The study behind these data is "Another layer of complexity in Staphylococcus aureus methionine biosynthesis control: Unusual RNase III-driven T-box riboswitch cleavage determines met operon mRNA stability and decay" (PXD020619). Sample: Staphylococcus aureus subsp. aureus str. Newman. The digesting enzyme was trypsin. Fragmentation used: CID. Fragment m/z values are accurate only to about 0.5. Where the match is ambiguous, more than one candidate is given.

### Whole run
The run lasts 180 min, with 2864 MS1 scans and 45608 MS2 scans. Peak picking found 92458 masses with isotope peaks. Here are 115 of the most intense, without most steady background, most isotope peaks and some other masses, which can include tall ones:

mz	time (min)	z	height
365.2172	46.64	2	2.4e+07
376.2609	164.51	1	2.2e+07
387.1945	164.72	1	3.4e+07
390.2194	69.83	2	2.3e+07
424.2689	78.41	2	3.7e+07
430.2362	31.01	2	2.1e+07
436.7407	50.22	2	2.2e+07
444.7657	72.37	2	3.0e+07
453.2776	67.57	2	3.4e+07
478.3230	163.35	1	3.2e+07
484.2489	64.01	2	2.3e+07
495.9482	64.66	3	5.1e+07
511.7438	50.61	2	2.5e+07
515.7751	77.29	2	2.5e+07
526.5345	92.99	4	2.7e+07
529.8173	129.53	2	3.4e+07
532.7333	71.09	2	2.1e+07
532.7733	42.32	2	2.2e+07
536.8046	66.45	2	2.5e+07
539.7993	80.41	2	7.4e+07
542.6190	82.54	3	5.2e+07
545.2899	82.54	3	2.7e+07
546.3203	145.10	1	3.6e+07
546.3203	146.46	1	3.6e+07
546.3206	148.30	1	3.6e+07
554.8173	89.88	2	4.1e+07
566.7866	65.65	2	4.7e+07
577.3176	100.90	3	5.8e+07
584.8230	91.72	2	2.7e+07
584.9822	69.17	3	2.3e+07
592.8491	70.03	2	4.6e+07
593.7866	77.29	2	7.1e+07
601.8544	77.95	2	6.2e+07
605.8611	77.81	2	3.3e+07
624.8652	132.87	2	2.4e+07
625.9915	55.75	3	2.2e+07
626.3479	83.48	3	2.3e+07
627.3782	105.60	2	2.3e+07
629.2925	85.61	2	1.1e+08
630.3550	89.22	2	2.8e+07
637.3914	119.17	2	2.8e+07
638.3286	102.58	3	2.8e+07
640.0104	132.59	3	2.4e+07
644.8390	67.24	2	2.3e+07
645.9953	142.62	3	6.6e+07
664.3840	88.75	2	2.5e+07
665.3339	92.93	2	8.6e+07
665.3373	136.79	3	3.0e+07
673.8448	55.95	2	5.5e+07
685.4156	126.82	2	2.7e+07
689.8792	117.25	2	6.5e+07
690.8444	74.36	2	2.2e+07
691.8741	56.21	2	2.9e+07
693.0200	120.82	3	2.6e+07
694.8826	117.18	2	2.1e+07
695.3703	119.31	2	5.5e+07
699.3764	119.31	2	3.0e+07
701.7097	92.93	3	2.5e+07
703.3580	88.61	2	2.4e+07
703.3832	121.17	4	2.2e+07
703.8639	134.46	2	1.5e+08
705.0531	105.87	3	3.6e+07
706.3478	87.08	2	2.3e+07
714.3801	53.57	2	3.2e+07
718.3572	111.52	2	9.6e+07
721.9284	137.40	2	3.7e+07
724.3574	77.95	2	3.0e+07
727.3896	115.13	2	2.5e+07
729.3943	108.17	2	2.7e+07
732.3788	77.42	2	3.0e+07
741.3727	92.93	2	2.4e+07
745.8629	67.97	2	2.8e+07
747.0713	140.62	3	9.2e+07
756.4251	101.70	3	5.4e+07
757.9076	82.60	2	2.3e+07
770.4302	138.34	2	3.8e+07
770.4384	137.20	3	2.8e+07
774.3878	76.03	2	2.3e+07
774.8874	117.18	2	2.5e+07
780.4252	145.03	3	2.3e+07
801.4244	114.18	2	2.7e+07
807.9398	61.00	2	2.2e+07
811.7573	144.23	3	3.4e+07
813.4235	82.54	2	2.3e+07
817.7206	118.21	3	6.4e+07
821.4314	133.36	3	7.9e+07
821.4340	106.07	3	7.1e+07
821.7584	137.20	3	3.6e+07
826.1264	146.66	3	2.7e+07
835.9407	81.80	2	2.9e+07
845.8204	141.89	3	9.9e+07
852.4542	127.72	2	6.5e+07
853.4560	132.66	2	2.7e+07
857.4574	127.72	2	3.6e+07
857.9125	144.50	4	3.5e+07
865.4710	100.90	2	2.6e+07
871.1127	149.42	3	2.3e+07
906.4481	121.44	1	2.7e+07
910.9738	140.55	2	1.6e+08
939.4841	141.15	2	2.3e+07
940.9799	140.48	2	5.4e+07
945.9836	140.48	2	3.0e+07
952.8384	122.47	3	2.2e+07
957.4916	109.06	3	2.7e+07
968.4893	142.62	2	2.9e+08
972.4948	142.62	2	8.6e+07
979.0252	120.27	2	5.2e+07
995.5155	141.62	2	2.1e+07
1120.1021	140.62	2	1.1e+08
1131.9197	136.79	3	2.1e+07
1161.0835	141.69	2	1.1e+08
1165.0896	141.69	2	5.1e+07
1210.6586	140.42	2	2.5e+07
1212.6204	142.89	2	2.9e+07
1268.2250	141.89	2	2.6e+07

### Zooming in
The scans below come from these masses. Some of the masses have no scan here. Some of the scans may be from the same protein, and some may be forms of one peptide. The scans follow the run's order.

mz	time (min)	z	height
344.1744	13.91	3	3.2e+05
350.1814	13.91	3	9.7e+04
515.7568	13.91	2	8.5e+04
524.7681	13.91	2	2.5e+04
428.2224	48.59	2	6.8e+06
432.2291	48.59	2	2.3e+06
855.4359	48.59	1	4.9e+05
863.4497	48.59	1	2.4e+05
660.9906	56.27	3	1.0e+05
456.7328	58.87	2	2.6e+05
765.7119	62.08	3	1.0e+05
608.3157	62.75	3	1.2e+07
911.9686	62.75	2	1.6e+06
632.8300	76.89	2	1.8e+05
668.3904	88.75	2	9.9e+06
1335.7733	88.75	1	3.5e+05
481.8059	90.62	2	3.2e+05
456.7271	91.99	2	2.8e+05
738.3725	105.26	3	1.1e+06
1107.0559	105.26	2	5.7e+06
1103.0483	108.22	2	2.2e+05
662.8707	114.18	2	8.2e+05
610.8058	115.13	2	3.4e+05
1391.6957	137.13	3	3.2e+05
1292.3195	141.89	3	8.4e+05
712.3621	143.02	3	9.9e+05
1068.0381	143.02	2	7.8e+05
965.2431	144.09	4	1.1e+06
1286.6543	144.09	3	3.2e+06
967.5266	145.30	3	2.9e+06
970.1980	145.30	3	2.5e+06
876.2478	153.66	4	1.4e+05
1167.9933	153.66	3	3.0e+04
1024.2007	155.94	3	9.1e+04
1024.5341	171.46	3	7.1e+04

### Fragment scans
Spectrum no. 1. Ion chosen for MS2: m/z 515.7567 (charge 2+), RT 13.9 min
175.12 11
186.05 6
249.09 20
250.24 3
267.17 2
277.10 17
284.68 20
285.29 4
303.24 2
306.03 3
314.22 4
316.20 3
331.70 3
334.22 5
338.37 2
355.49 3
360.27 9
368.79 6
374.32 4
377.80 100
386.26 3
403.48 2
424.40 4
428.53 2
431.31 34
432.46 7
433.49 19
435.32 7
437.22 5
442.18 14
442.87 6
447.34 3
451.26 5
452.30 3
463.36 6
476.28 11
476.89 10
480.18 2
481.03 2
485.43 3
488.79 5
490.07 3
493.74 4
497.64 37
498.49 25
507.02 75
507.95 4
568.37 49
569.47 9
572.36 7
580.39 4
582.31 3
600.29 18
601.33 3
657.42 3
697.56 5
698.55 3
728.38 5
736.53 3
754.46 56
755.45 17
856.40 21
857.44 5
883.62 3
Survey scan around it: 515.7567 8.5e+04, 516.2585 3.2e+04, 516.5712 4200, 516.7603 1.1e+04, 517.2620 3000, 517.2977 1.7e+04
Best hit: FEGEHGAKR
Match confidence: very high, 99%
Runners-up: none found
Source protein: Enolase (eno, A6QF85)
Fragment assignments:
y1: 175.12
a2: 249.09
b2: 277.10
y5++: 284.68
y2-H2O: 285.29
y2: 303.24
b3-H2O: 316.20
b3: 334.22
y3: 374.32
y7++: 377.80
y4: 431.31
y4 13C: 432.46
y8-H2O++: 433.49
y8++: 442.18
b4: 463.36
precursor-H2O++: 507.02
y5: 568.37
y5 13C: 569.47
b5-H2O: 582.31
b5: 600.29
b5 13C: 601.33
b6: 657.42
b7: 728.38
y7: 754.46
y7 13C: 755.45
b8: 856.40
b8 13C: 857.44

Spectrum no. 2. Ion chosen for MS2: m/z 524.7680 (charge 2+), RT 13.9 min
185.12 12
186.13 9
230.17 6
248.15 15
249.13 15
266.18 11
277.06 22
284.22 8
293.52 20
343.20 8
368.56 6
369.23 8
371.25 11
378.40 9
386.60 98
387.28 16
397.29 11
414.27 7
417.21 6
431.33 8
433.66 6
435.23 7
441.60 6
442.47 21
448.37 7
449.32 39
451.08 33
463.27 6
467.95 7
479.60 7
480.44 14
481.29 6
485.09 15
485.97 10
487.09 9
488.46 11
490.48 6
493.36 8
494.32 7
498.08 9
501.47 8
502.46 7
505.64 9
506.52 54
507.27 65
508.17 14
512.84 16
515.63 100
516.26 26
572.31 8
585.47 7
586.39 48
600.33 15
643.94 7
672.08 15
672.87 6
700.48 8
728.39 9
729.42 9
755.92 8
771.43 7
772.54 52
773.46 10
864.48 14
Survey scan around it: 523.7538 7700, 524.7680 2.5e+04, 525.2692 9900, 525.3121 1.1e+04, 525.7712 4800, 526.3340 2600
Against scan 1, the neutral mass is about 18.02 Da heavier. The peaks in common include that scan's b2, b4, b5 and b7. Moved by the same mass, divided by the ion's charge: that scan's y4 to 449.32, y5 to 586.39, y7 to 772.54, y7++ to 386.60, y8++ to 451.08.
Best hit: FEGEHGAK(+8)R(+10)
Match confidence: very high, 99%
Runners-up: none found
Source protein: Enolase (eno, A6QF85)
Fragment assignments:
y1: 185.12
b2: 277.06
y7++: 386.60
y4-H2O: 431.33
a4: 435.23
y4: 449.32
y8++: 451.08
b4: 463.27
precursor-H2O++: 515.63
a5: 572.31
y5: 586.39
b5: 600.33
b7: 728.39
y7: 772.54
y7 13C: 773.46
b8: 864.48

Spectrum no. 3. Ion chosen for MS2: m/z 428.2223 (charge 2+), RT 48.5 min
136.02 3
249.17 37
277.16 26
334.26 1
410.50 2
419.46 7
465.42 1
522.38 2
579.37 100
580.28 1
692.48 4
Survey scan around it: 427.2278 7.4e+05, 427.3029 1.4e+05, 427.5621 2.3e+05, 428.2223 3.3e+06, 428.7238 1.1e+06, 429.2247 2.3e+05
Best hit: YLGGFNGK
Match confidence: very high, 99%
Runners-up: none found
Source protein: Enolase (eno, A6QF85)
Fragment assignments:
a2: 249.17
b2: 277.16
b3: 334.26
precursor-H2O++: 419.46
y5: 522.38
y6: 579.37
y6 13C: 580.28

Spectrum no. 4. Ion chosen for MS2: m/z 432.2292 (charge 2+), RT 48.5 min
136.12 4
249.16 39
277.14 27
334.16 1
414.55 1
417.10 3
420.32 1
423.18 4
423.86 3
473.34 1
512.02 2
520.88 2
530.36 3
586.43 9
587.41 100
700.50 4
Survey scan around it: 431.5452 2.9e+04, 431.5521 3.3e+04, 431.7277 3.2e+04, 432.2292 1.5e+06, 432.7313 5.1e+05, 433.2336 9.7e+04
Relative to scan 3, this peptide measures about 8.01 Da heavier. Shared peaks include that scan's b2. Moved by the same mass: that scan's y5 to 530.36, y6 to 587.41.
Best hit: YLGGFNGK(+8)
Match confidence: very high, 99%
Runners-up: none found
Source protein: Enolase (eno, A6QF85)
Fragment assignments:
a2: 249.16
b2: 277.14
precursor-H2O++: 423.18
y4: 473.34
y5: 530.36
y6: 587.41
y7: 700.50

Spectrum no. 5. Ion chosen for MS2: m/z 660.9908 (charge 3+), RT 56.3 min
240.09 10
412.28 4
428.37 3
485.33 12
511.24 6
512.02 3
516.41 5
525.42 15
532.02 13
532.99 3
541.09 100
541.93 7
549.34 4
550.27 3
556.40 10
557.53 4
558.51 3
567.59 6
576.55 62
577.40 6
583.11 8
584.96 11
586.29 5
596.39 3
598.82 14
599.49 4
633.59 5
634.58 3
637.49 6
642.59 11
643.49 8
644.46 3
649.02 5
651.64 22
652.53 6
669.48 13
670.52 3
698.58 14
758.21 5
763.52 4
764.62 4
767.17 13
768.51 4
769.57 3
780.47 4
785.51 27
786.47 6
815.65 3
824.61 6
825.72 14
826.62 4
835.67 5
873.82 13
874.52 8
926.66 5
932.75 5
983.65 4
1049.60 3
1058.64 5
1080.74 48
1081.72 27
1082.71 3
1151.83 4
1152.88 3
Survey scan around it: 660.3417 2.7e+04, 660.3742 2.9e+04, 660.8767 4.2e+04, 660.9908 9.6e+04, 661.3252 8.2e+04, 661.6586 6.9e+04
Best hit: AYVDHPQTHFPLNEQGK
Match confidence: high, 90%
Runners-up: none found
Source protein: 33 kDa chaperonin (hslO, A6QEG4)
Fragment assignments:
b9++: 525.42
y15+++: 583.11
b5: 586.29
b10++: 598.82
y12++: 698.58
y13++: 767.17
y7: 785.51
y7 13C: 786.47
y14++: 824.61
b14++: 825.72
y15++: 873.82
b9: 1049.60

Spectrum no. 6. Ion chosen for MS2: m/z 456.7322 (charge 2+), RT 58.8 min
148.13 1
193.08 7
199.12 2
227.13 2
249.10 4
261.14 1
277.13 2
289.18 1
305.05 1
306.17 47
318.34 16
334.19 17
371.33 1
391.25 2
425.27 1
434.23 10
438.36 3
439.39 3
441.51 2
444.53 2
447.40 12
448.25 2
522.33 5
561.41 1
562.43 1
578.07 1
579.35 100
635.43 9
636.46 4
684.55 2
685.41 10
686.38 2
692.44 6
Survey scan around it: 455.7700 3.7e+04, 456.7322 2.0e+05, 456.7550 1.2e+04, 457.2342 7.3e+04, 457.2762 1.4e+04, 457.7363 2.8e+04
Best hit: no reliable match

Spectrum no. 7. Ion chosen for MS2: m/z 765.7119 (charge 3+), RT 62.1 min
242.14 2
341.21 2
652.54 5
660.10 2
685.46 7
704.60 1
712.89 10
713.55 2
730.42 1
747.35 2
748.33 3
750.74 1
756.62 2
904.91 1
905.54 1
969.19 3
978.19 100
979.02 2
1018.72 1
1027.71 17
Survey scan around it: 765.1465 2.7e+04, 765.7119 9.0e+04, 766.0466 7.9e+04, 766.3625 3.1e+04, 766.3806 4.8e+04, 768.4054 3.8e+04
Best hit: (cam)-ALVPSGASTGEHEAVELRDGDK
Match confidence: low, 40%
Runners-up: none found
Source protein: Enolase (eno, A6QF85), if the peptide is right
Fragment assignments:
b2: 242.14
b3: 341.21
y19+++: 652.54
y19-H2O++: 969.19
y19++: 978.19
y20++: 1027.71

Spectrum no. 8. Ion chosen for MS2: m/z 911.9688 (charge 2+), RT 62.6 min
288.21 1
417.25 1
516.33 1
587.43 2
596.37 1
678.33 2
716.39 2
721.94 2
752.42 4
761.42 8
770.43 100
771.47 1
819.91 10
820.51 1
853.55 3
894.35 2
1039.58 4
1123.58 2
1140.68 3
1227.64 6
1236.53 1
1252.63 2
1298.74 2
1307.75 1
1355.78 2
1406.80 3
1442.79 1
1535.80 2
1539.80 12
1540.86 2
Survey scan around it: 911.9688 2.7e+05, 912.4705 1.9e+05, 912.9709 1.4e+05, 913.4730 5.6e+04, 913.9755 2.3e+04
Best hit: ALVPSGASTGEHEAVELR
Match confidence: very high, 99%
Runners-up: none found
Source protein: Enolase (eno, A6QF85)
Fragment assignments:
y5: 587.43
b7: 596.37
y13++: 678.33
y15-H2O++: 761.42
y15++: 770.43
y16++: 819.91
y7: 853.55
y9: 1039.58
y10: 1140.68
y11: 1227.64
b14: 1307.75
b15: 1406.80
b16: 1535.80
y15: 1539.80
y15 13C: 1540.86

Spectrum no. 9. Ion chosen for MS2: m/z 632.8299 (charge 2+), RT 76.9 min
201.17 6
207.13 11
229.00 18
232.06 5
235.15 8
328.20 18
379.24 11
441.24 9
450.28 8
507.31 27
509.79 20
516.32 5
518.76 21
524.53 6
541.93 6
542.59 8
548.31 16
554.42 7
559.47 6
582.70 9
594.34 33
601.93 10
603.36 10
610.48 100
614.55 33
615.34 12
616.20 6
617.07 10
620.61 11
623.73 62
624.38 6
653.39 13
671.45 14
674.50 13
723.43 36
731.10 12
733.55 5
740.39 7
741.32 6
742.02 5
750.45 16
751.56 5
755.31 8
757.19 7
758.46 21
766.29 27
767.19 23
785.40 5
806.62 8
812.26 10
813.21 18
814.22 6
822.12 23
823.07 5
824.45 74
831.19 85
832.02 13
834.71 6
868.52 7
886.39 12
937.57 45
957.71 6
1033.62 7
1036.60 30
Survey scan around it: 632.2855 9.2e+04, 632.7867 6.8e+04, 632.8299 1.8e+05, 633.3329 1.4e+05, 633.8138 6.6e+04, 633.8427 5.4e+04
Best hit: VEVLTESGAFGR
Match confidence: very high, 99%
Runners-up: none found
Source protein: Enolase (eno, A6QF85)
Fragment assignments:
a2: 201.17
y2: 232.06
b3: 328.20
y3: 379.24
b4: 441.24
y4: 450.28
y5: 507.31
y10++: 518.76
y6: 594.34
precursor-H2O++: 623.73
b6-H2O: 653.39
b6: 671.45
y7: 723.43
b7-H2O: 740.39
b7: 758.46
y8: 824.45
b9-H2O: 868.52
b9: 886.39
y9: 937.57
b10: 1033.62
y10: 1036.60

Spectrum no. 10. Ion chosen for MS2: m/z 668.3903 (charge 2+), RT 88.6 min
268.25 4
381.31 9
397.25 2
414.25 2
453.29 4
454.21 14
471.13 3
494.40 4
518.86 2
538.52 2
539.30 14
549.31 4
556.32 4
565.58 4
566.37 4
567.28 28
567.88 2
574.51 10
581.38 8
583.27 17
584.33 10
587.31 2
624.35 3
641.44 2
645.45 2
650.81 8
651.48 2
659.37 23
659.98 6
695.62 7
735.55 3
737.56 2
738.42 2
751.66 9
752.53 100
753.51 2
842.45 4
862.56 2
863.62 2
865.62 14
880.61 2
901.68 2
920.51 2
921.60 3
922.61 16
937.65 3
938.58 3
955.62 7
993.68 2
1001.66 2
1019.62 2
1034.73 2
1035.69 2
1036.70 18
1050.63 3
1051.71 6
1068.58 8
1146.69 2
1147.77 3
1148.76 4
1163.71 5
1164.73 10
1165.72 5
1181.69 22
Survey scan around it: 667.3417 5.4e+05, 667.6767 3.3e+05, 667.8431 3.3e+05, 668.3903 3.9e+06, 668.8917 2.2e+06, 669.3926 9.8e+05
Best hit: GIENGIGNSILIK(+8)
Match confidence: very high, 99%
Runners-up: none found
Source protein: Enolase (eno, A6QF85)
Fragment assignments:
y2: 268.25
y3: 381.31
b4-NH3: 397.25
b4: 414.25
b5-H2O: 453.29
b5-NH3: 454.21
b5: 471.13
y4: 494.40
a6: 556.32
b6-H2O: 566.37
b6-NH3: 567.28
y11-H2O++: 574.51
y5: 581.38
y11++: 583.27
b7-NH3: 624.35
b7: 641.44
precursor-H2O++: 659.37
y6: 695.62
y7-NH3: 735.55
b8-NH3: 738.42
y7: 752.53
y7 13C: 753.51
b9: 842.45
y8: 865.62
y9: 922.61
b10-H2O: 937.65
b10-NH3: 938.58
b10: 955.62
y10-NH3: 1019.62
y10: 1036.70
b11-H2O: 1050.63
b11-NH3: 1051.71
b11: 1068.58
y11-H2O: 1147.77
y11-NH3: 1148.76
b12-H2O: 1163.71
b12-NH3: 1164.73
b12: 1181.69

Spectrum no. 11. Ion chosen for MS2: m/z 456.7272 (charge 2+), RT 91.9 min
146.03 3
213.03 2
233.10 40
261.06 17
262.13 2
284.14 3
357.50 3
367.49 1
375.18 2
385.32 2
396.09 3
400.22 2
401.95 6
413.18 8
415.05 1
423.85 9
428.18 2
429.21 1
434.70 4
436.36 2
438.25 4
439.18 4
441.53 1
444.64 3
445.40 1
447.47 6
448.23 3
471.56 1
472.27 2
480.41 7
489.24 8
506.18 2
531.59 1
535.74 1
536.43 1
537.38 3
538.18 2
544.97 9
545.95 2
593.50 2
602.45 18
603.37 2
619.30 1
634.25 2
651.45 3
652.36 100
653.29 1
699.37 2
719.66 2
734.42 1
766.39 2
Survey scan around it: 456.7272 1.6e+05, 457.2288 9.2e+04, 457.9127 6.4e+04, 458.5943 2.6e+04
Best hit: (+26)-SFYNLDK
Match confidence: moderate, 80%
Runners-up: none found
Source protein: Enolase (eno, A6QF85), if the peptide is right
Fragment assignments:
a2: 233.10
b2: 261.06
y2: 262.13
a3: 396.09
y4: 489.24
b4: 538.18
y5: 652.36
y5 13C: 653.29

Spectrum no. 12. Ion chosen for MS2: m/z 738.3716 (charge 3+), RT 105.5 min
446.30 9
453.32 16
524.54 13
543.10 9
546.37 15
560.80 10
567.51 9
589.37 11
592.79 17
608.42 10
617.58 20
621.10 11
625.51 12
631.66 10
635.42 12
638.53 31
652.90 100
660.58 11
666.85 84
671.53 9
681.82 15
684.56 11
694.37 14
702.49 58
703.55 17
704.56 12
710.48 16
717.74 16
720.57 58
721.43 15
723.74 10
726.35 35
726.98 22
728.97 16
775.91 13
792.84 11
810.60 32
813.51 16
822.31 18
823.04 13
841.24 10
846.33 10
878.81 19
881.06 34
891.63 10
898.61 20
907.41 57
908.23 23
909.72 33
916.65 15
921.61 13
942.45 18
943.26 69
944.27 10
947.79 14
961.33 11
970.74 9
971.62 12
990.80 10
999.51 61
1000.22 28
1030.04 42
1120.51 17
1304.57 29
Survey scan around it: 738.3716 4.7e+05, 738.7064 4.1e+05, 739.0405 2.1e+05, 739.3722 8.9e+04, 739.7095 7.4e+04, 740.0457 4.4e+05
Best hit: SGETEDTTIADIAVATNAGQIK(+8)
Match confidence: high, 90%
Runners-up: none found
Source protein: Enolase (eno, A6QF85)
Fragment assignments:
y4: 453.32
y5: 524.54
b11++: 560.80
b12++: 617.58
y6: 638.53
b13++: 652.90
b14++: 702.49
b7: 720.57
b7 13C: 721.43
y8: 810.60
b18++: 881.06
y9-H2O: 891.63
y9 or b19++: 909.72
y19++: 970.74
b21++: 1030.04
b11: 1120.51
b13: 1304.57

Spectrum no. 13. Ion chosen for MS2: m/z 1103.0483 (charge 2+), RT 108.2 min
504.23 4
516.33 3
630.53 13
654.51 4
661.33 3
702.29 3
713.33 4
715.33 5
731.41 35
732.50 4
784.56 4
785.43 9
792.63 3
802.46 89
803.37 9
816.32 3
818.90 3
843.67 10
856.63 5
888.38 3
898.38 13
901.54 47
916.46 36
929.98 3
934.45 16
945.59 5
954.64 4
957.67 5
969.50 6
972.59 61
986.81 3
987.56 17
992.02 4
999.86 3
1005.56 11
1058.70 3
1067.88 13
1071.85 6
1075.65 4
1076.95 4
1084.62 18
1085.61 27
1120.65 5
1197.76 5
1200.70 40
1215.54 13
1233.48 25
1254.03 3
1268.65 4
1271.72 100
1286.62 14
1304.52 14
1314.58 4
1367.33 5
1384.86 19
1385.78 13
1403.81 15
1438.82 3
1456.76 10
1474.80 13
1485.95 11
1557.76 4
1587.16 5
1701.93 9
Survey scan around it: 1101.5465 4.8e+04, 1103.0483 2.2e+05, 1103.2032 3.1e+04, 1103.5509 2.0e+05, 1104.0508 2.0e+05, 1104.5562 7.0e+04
Against scan 12, this peptide measures about 8.01 Da lighter. Shared peaks include that scan's b11 and b13. Moved by the same mass: that scan's y5 to 516.33, y6 to 630.53, y8 to 802.46.
Best hit: SGETEDTTIADIAVATNAGQIK
Match confidence: very high, 99%
Runners-up: none found
Source protein: Enolase (eno, A6QF85)
Fragment assignments:
b5: 504.23
y5: 516.33
y6: 630.53
b7-H2O: 702.29
y7: 731.41
y7 13C: 732.50
y8-H2O: 784.56
y8-NH3: 785.43
y8: 802.46
y9: 901.54
b9-H2O: 916.46
b9: 934.45
y10-H2O: 954.64
y10: 972.59
b10-H2O: 987.56
b10: 1005.56
y11: 1085.61
b11: 1120.65
y12: 1200.70
b12-H2O: 1215.54
b12: 1233.48
y13: 1271.72
b13-H2O: 1286.62
b13: 1304.52
y14: 1384.86
y14 13C: 1385.78
b14: 1403.81
b15-H2O: 1456.76
b15: 1474.80
y15: 1485.95
b16-H2O: 1557.76
y17: 1701.93

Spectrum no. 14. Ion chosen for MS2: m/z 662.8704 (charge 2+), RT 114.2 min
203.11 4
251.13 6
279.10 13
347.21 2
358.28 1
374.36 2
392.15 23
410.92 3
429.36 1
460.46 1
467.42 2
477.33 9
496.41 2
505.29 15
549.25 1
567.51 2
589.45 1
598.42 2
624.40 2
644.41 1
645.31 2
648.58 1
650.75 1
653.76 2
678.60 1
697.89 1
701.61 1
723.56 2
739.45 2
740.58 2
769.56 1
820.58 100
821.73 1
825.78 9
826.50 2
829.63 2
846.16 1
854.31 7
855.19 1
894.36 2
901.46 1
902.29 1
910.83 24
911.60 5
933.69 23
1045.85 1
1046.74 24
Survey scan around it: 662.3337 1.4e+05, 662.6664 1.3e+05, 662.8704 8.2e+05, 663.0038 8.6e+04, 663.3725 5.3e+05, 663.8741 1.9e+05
Best hit: FMILPVGATTFK
Match confidence: very high, 99%
Runners-up: none found
Source protein: Enolase (eno, A6QF85)
Fragment assignments:
a2: 251.13
b2: 279.10
b3: 392.15
y8++: 410.92
a4: 477.33
b4: 505.29
y6: 624.40
y8: 820.58
y8 13C: 821.73
y9: 933.69
y10: 1046.74

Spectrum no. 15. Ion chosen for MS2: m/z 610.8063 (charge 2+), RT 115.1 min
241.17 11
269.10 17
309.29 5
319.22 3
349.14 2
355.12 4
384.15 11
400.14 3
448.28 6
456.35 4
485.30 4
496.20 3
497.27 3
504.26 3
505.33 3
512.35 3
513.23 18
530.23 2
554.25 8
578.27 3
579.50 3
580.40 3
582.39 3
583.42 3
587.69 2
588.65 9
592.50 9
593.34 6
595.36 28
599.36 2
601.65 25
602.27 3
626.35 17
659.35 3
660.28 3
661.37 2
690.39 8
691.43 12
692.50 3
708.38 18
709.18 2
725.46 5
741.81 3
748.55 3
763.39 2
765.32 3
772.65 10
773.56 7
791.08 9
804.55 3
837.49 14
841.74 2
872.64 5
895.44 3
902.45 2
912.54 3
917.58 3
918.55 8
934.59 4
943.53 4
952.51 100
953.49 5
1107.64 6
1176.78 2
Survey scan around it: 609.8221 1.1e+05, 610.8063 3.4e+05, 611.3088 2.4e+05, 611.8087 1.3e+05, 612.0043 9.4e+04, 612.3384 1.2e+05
Best hit: no reliable match

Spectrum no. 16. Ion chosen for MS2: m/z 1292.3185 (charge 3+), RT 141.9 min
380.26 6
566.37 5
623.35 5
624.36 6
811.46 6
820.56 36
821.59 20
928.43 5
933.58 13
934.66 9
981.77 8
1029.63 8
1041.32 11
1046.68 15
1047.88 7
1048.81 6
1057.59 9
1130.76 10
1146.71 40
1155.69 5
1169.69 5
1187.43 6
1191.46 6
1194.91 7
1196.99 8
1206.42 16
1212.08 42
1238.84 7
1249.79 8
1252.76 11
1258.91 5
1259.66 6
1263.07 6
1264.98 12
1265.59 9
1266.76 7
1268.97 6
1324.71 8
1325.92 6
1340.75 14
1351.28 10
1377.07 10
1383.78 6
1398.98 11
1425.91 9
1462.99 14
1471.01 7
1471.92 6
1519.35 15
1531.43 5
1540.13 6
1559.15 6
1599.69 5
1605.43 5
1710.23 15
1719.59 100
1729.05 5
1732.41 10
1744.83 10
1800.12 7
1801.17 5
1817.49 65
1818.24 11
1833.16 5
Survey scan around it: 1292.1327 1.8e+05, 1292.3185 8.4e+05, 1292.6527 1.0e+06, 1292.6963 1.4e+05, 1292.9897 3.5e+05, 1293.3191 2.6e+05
Best hit: QLPVPMM(ox)NIVN(deam)GGSHSDAPIAFQEFMILPVGATTFK
Match confidence: very low, 30%
Runners-up: QLPVPMM(ox)N(deam)IVNGGSHSDAPIAFQEFMILPVGATTFK (very low, 25%); QLPVPM(ox)MN(deam)IVNGGSHSDAPIAFQEFMILPVGATTFK (very low, 10%); QLPVPMMN(deam)IVNGGSHSDAPIAFQEFM(ox)ILPVGATTFK (very low, 10%)
These differ only in where the modification sits.
Source protein: Enolase (eno, A6QF85), if the peptide is right
Fragment assignments (best match):
y6: 624.36
y8: 820.56
y8 13C: 821.59
y9 or b18++: 933.58
y10-NH3 or b20-H2O++: 1029.63
y19++: 1041.32
y10: 1046.68
y32+++: 1146.71
b23++ or y34+++: 1212.08
y35+++: 1249.79
y12: 1324.71
b25-H2O++ or a13: 1340.75
b27-H2O++: 1462.99
b28-H2O++: 1519.35
y30++: 1605.43
y32++: 1719.59
y15: 1729.05
y16: 1800.12
y16 13C: 1801.17
y34++: 1817.49

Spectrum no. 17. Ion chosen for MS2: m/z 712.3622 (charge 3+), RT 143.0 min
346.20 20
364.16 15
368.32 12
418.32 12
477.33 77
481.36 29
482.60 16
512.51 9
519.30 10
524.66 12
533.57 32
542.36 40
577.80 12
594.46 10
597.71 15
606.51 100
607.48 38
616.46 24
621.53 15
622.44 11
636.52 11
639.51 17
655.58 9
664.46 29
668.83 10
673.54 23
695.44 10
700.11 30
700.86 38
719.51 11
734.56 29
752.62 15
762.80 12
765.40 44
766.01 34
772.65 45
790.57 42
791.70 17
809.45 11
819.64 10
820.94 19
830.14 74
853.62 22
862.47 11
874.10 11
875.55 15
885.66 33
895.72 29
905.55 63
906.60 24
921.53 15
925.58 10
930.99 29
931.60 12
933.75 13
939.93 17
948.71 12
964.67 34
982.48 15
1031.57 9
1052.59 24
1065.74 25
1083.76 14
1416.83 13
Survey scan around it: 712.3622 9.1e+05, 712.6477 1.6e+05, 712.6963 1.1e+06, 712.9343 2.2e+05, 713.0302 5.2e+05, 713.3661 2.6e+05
Best hit: (+26)-VNQIGTLTETFDAIEMAQK
Match confidence: high, 85%
Runners-up: none found
Source protein: Enolase (eno, A6QF85)
Fragment assignments:
y3: 346.20
b3: 368.32
y4: 477.33
b4: 481.36
b10-H2O++: 533.57
b10++: 542.36
y5: 606.51
y5 13C: 607.48
b6: 639.51
b12-H2O++: 664.46
b12++: 673.54
b13-H2O++: 700.11
y6: 719.51
b7-H2O: 734.56
b7: 752.62
b14++: 765.40
y7: 790.57
y7 13C: 791.70
b15++: 830.14
b8: 853.62
y16-H2O++: 875.55
b16++: 895.72
y8: 905.55
y8 13C: 906.60
b17++: 930.99
y17++: 948.71
b9: 982.48
y9: 1052.59
b10: 1083.76
b13: 1416.83

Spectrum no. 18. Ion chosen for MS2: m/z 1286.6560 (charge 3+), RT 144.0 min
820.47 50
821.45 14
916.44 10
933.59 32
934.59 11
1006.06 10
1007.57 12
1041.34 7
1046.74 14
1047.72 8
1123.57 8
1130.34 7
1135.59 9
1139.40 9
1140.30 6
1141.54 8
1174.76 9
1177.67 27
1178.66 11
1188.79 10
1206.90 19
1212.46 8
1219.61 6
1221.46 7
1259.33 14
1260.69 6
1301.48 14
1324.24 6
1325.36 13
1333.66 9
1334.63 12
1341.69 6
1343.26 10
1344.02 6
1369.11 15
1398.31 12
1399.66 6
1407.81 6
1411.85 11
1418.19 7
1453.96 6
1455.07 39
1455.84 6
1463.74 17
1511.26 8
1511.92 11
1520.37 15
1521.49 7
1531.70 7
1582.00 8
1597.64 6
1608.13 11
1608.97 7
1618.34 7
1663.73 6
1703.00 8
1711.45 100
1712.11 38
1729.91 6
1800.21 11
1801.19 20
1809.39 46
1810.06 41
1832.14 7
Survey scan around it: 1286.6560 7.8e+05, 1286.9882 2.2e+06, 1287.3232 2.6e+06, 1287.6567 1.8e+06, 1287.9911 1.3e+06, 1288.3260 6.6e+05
Against scan 14, the neutral mass is about 2533.22 Da heavier. Shared peaks include scan 14's y8, y9 and y10.
Best hit: QLPVPMMNIVNGGSHSDAPIAFQEFMILPVGATTFK
Match confidence: high, 90%
Runners-up: none found
Source protein: Enolase (eno, A6QF85)
Fragment assignments:
y8: 820.47
y8 13C: 821.45
y9: 933.59
y9 13C: 934.59
b9-NH3: 1007.57
y19++: 1041.34
y10: 1046.74
y10 13C: 1047.72
b10: 1123.57
b22++: 1139.40
y11: 1177.67
y11 13C: 1178.66
b11-H2O: 1219.61
b13-H2O: 1333.66
b13-NH3: 1334.63
y13: 1453.96
y14: 1582.00
y16 or y34-H2O++: 1800.21
y34++: 1809.39

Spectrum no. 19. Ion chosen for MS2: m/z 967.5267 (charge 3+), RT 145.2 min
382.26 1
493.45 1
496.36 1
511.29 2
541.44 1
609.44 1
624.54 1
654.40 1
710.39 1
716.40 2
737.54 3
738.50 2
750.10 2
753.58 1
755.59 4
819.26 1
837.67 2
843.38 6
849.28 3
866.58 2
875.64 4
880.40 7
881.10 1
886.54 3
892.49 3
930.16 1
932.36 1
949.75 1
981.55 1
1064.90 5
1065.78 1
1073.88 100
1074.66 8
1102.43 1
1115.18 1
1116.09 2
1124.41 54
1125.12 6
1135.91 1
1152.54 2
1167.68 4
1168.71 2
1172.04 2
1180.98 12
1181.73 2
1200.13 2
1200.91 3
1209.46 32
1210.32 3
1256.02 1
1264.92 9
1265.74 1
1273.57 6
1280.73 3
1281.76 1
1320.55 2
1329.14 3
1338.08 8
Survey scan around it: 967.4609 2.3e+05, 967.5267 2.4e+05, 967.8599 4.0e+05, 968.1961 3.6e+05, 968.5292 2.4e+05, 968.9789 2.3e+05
Best hit: LIEQGLTPEGLLNEILGEDHVQILEK
Match confidence: very high, 99%
Runners-up: none found
Source protein: 33 kDa chaperonin (hslO, A6QEG4)
Fragment assignments:
y19+++: 716.40
b7-H2O: 737.54
b7-H2O 13C: 738.50
y20+++: 750.10
b7: 755.59
y23+++: 849.28
y15++: 875.64
y24+++: 892.49
y19-H2O++: 1064.90
y19++: 1073.88
y20++: 1124.41
y10: 1167.68
y10 13C: 1168.71
y21++: 1180.98
y22++: 1209.46
b12: 1264.92
b12 13C: 1265.74
y23++: 1273.57
y11: 1280.73
y11 13C: 1281.76
y24++: 1338.08

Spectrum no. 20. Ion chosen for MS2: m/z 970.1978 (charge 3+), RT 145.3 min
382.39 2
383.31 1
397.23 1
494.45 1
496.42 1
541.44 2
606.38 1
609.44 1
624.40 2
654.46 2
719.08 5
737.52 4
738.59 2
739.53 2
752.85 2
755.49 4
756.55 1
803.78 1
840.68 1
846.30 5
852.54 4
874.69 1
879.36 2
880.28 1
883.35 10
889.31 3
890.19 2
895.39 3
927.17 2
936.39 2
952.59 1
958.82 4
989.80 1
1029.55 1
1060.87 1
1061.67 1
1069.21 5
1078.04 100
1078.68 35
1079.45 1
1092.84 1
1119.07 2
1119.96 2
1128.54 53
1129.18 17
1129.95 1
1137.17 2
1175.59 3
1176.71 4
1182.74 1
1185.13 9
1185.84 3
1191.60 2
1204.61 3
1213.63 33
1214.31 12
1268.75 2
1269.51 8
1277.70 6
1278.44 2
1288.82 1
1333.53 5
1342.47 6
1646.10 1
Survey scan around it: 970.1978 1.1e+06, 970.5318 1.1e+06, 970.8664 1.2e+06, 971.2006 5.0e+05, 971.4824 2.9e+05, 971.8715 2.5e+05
Against scan 19, the neutral mass is about 8.01 Da heavier. The peaks in common include scan 19's b7. Moved by the same mass, divided by the ion's charge: that scan's y10 to 1175.59, y19++ to 1078.04, y19+++ to 719.08, y20++ to 1128.54, y21++ to 1185.13.
Best hit: LIEQGLTPEGLLNEILGEDHVQILEK(+8)
Match confidence: very high, 99%
Runners-up: none found
Source protein: 33 kDa chaperonin (hslO, A6QEG4)
Fragment assignments:
y19+++: 719.08
b7: 755.49
b7 13C: 756.55
b8: 852.54
y16++: 936.39
y19++: 1078.04
y20++: 1128.54
y10: 1175.59
y21++: 1185.13
y22++: 1213.63

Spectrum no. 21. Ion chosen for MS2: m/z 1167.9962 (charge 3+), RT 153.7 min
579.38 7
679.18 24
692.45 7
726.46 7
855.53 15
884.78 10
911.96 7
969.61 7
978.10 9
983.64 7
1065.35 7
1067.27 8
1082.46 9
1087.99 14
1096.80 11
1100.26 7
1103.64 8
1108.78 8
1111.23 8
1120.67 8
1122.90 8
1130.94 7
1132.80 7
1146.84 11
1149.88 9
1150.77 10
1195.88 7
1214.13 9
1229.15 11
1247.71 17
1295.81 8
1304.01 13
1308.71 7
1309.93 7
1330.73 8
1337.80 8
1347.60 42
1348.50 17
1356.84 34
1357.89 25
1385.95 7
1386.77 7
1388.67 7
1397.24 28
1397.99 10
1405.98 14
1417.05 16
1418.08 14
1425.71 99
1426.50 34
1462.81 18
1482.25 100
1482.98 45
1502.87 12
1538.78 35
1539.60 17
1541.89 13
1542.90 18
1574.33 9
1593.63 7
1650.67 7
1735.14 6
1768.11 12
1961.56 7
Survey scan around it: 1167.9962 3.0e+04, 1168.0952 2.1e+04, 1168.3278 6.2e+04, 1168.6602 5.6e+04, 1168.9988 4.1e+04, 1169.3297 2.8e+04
Best hit: LGANAILGVSIAVARAAADLLGQPLYKYLGGFNGK
Match confidence: high, 90%
Runners-up: none found
Source protein: Enolase (eno, A6QF85)
Fragment assignments:
y6: 579.38
y12++: 679.18
y8: 855.53
y16++: 884.78
y9: 983.64
y32+++: 1087.99
y10: 1146.84
y25++: 1304.01
y26++: 1347.60
y12: 1356.84
y12 13C: 1357.89
y27++ or b28-H2O++: 1397.24
b28++: 1405.98
y28++: 1425.71
b29++: 1462.81
y29++: 1482.25
y30++: 1538.78
y14: 1541.89
y31++: 1574.33
b19: 1735.14
y16: 1768.11

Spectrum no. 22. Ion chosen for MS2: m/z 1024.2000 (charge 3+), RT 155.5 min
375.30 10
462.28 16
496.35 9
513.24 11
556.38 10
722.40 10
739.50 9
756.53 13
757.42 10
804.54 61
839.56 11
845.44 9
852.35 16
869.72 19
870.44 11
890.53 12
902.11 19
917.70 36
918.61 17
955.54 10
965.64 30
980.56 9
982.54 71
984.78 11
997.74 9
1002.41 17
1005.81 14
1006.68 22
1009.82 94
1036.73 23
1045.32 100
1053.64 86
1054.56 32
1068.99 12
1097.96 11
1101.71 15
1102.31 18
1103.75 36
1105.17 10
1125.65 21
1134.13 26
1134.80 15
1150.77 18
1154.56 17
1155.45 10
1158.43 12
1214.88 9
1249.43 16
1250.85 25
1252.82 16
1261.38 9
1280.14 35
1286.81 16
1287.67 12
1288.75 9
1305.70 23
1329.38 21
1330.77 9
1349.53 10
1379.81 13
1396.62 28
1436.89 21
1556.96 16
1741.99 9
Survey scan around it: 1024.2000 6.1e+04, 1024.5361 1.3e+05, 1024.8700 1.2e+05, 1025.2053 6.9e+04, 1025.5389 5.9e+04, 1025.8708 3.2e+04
Best hit: AVENVNEIIAPEIIEGEFSVLDQVSIDK
Match confidence: very high, 99%
Runners-up: none found
Source protein: Enolase (eno, A6QF85)
Fragment assignments:
y3: 375.30
y4: 462.28
b5-NH3: 496.35
b7-NH3: 739.50
b7: 756.53
y7: 804.54
b8: 869.72
b17-H2O++: 902.11
y8: 917.70
y8 13C: 918.61
b9-NH3: 965.64
b9: 982.54
b18++: 984.78
y18++: 1009.82
y19++: 1045.32
b10: 1053.64
b10 13C: 1054.56
y20++: 1101.71
y10: 1103.75
b21++: 1134.13
b11: 1150.77
y21++: 1158.43
y11: 1250.85
y23++: 1280.14
y24++: 1329.38
y12: 1379.81
y13: 1436.89

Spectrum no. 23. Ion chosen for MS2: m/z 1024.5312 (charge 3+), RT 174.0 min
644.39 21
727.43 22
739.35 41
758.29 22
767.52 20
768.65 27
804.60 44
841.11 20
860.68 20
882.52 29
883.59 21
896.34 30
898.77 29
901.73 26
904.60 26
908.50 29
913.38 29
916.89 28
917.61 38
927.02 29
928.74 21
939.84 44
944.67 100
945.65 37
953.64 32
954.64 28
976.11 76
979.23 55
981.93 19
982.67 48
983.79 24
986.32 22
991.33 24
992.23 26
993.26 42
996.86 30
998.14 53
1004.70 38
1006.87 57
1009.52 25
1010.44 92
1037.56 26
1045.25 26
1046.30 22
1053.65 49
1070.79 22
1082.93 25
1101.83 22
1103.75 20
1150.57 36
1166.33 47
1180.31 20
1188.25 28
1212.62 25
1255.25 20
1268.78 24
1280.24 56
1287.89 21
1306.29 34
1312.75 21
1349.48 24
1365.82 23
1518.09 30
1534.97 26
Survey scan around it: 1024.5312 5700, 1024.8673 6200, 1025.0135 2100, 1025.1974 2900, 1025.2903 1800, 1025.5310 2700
Best hit: AVENVNEIIAPEIIEGEFSVLDQVSIDK as its M+1 isotope
Match confidence: very low, 35%
Runners-up: none found
Source protein: Enolase (eno, A6QF85), if the peptide is right
Fragment assignments:
y7: 804.60
y16++: 896.34
y8: 917.61
b9: 982.67
b9 13C: 983.79
y18++: 1009.52
y19++: 1045.25
b10: 1053.65
y20++: 1101.83
y10: 1103.75
b11: 1150.57

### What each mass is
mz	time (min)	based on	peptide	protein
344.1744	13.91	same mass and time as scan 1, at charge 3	FEGEHGAKR	eno
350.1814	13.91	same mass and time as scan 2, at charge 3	FEGEHGAK(+8)R(+10)	eno
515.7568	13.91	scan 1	FEGEHGAKR	eno
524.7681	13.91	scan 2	FEGEHGAK(+8)R(+10)	eno
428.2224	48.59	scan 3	YLGGFNGK	eno
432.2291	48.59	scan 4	YLGGFNGK(+8)	eno
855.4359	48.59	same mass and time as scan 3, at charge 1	YLGGFNGK	eno
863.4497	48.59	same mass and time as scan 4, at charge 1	YLGGFNGK(+8)	eno
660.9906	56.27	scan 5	AYVDHPQTHFPLNEQGK	hslO
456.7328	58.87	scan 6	no label	-
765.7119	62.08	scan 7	(cam)-ALVPSGASTGEHEAVELRDGDK (only a guess)	eno, if the peptide is right
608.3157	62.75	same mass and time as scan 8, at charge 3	ALVPSGASTGEHEAVELR	eno
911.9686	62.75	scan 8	ALVPSGASTGEHEAVELR	eno
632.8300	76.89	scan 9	VEVLTESGAFGR	eno
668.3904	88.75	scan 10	GIENGIGNSILIK(+8)	eno
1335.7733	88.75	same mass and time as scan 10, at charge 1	GIENGIGNSILIK(+8)	eno
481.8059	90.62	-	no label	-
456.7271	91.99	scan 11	(+26)-SFYNLDK (uncertain)	eno, if the peptide is right
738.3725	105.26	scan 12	SGETEDTTIADIAVATNAGQIK(+8)	eno
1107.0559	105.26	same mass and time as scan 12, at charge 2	SGETEDTTIADIAVATNAGQIK(+8)	eno
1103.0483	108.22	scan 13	SGETEDTTIADIAVATNAGQIK	eno
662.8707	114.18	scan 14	FMILPVGATTFK	eno
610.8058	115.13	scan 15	no label	-
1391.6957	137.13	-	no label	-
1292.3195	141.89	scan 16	QLPVPMM(ox)NIVN(deam)GGSHSDAPIAFQEFMILPVGATTFK (only a guess)	eno, if the peptide is right
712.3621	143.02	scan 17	(+26)-VNQIGTLTETFDAIEMAQK	eno
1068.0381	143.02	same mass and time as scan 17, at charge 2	(+26)-VNQIGTLTETFDAIEMAQK	eno
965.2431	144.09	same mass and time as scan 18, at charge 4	QLPVPMMNIVNGGSHSDAPIAFQEFMILPVGATTFK	eno
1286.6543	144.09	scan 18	QLPVPMMNIVNGGSHSDAPIAFQEFMILPVGATTFK	eno
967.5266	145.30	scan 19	LIEQGLTPEGLLNEILGEDHVQILEK	hslO
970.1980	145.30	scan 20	LIEQGLTPEGLLNEILGEDHVQILEK(+8)	hslO
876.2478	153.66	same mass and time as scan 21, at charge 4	LGANAILGVSIAVARAAADLLGQPLYKYLGGFNGK	eno
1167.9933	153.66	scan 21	LGANAILGVSIAVARAAADLLGQPLYKYLGGFNGK	eno
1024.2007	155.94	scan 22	AVENVNEIIAPEIIEGEFSVLDQVSIDK	eno
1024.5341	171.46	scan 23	AVENVNEIIAPEIIEGEFSVLDQVSIDK as its M+1 isotope (only a guess)	eno, if the peptide is right

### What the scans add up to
- Scans 1, 2, 3, 4, 8, 9, 10, 12, 13, 14, 17, 18, 21 and 22: 11 peptides of Enolase (eno, A6QF85). These scans cover residues 23-52, 67-94, 108-178, 261-269, 331-362 and 373-394 of its 434 residues. Scans 7, 11, 16 and 23 may belong here too.
- Scans 5, 19 and 20: 2 peptides of 33 kDa chaperonin (hslO, A6QEG4). These scans cover residues 89-105 and 206-231 of its 293 residues.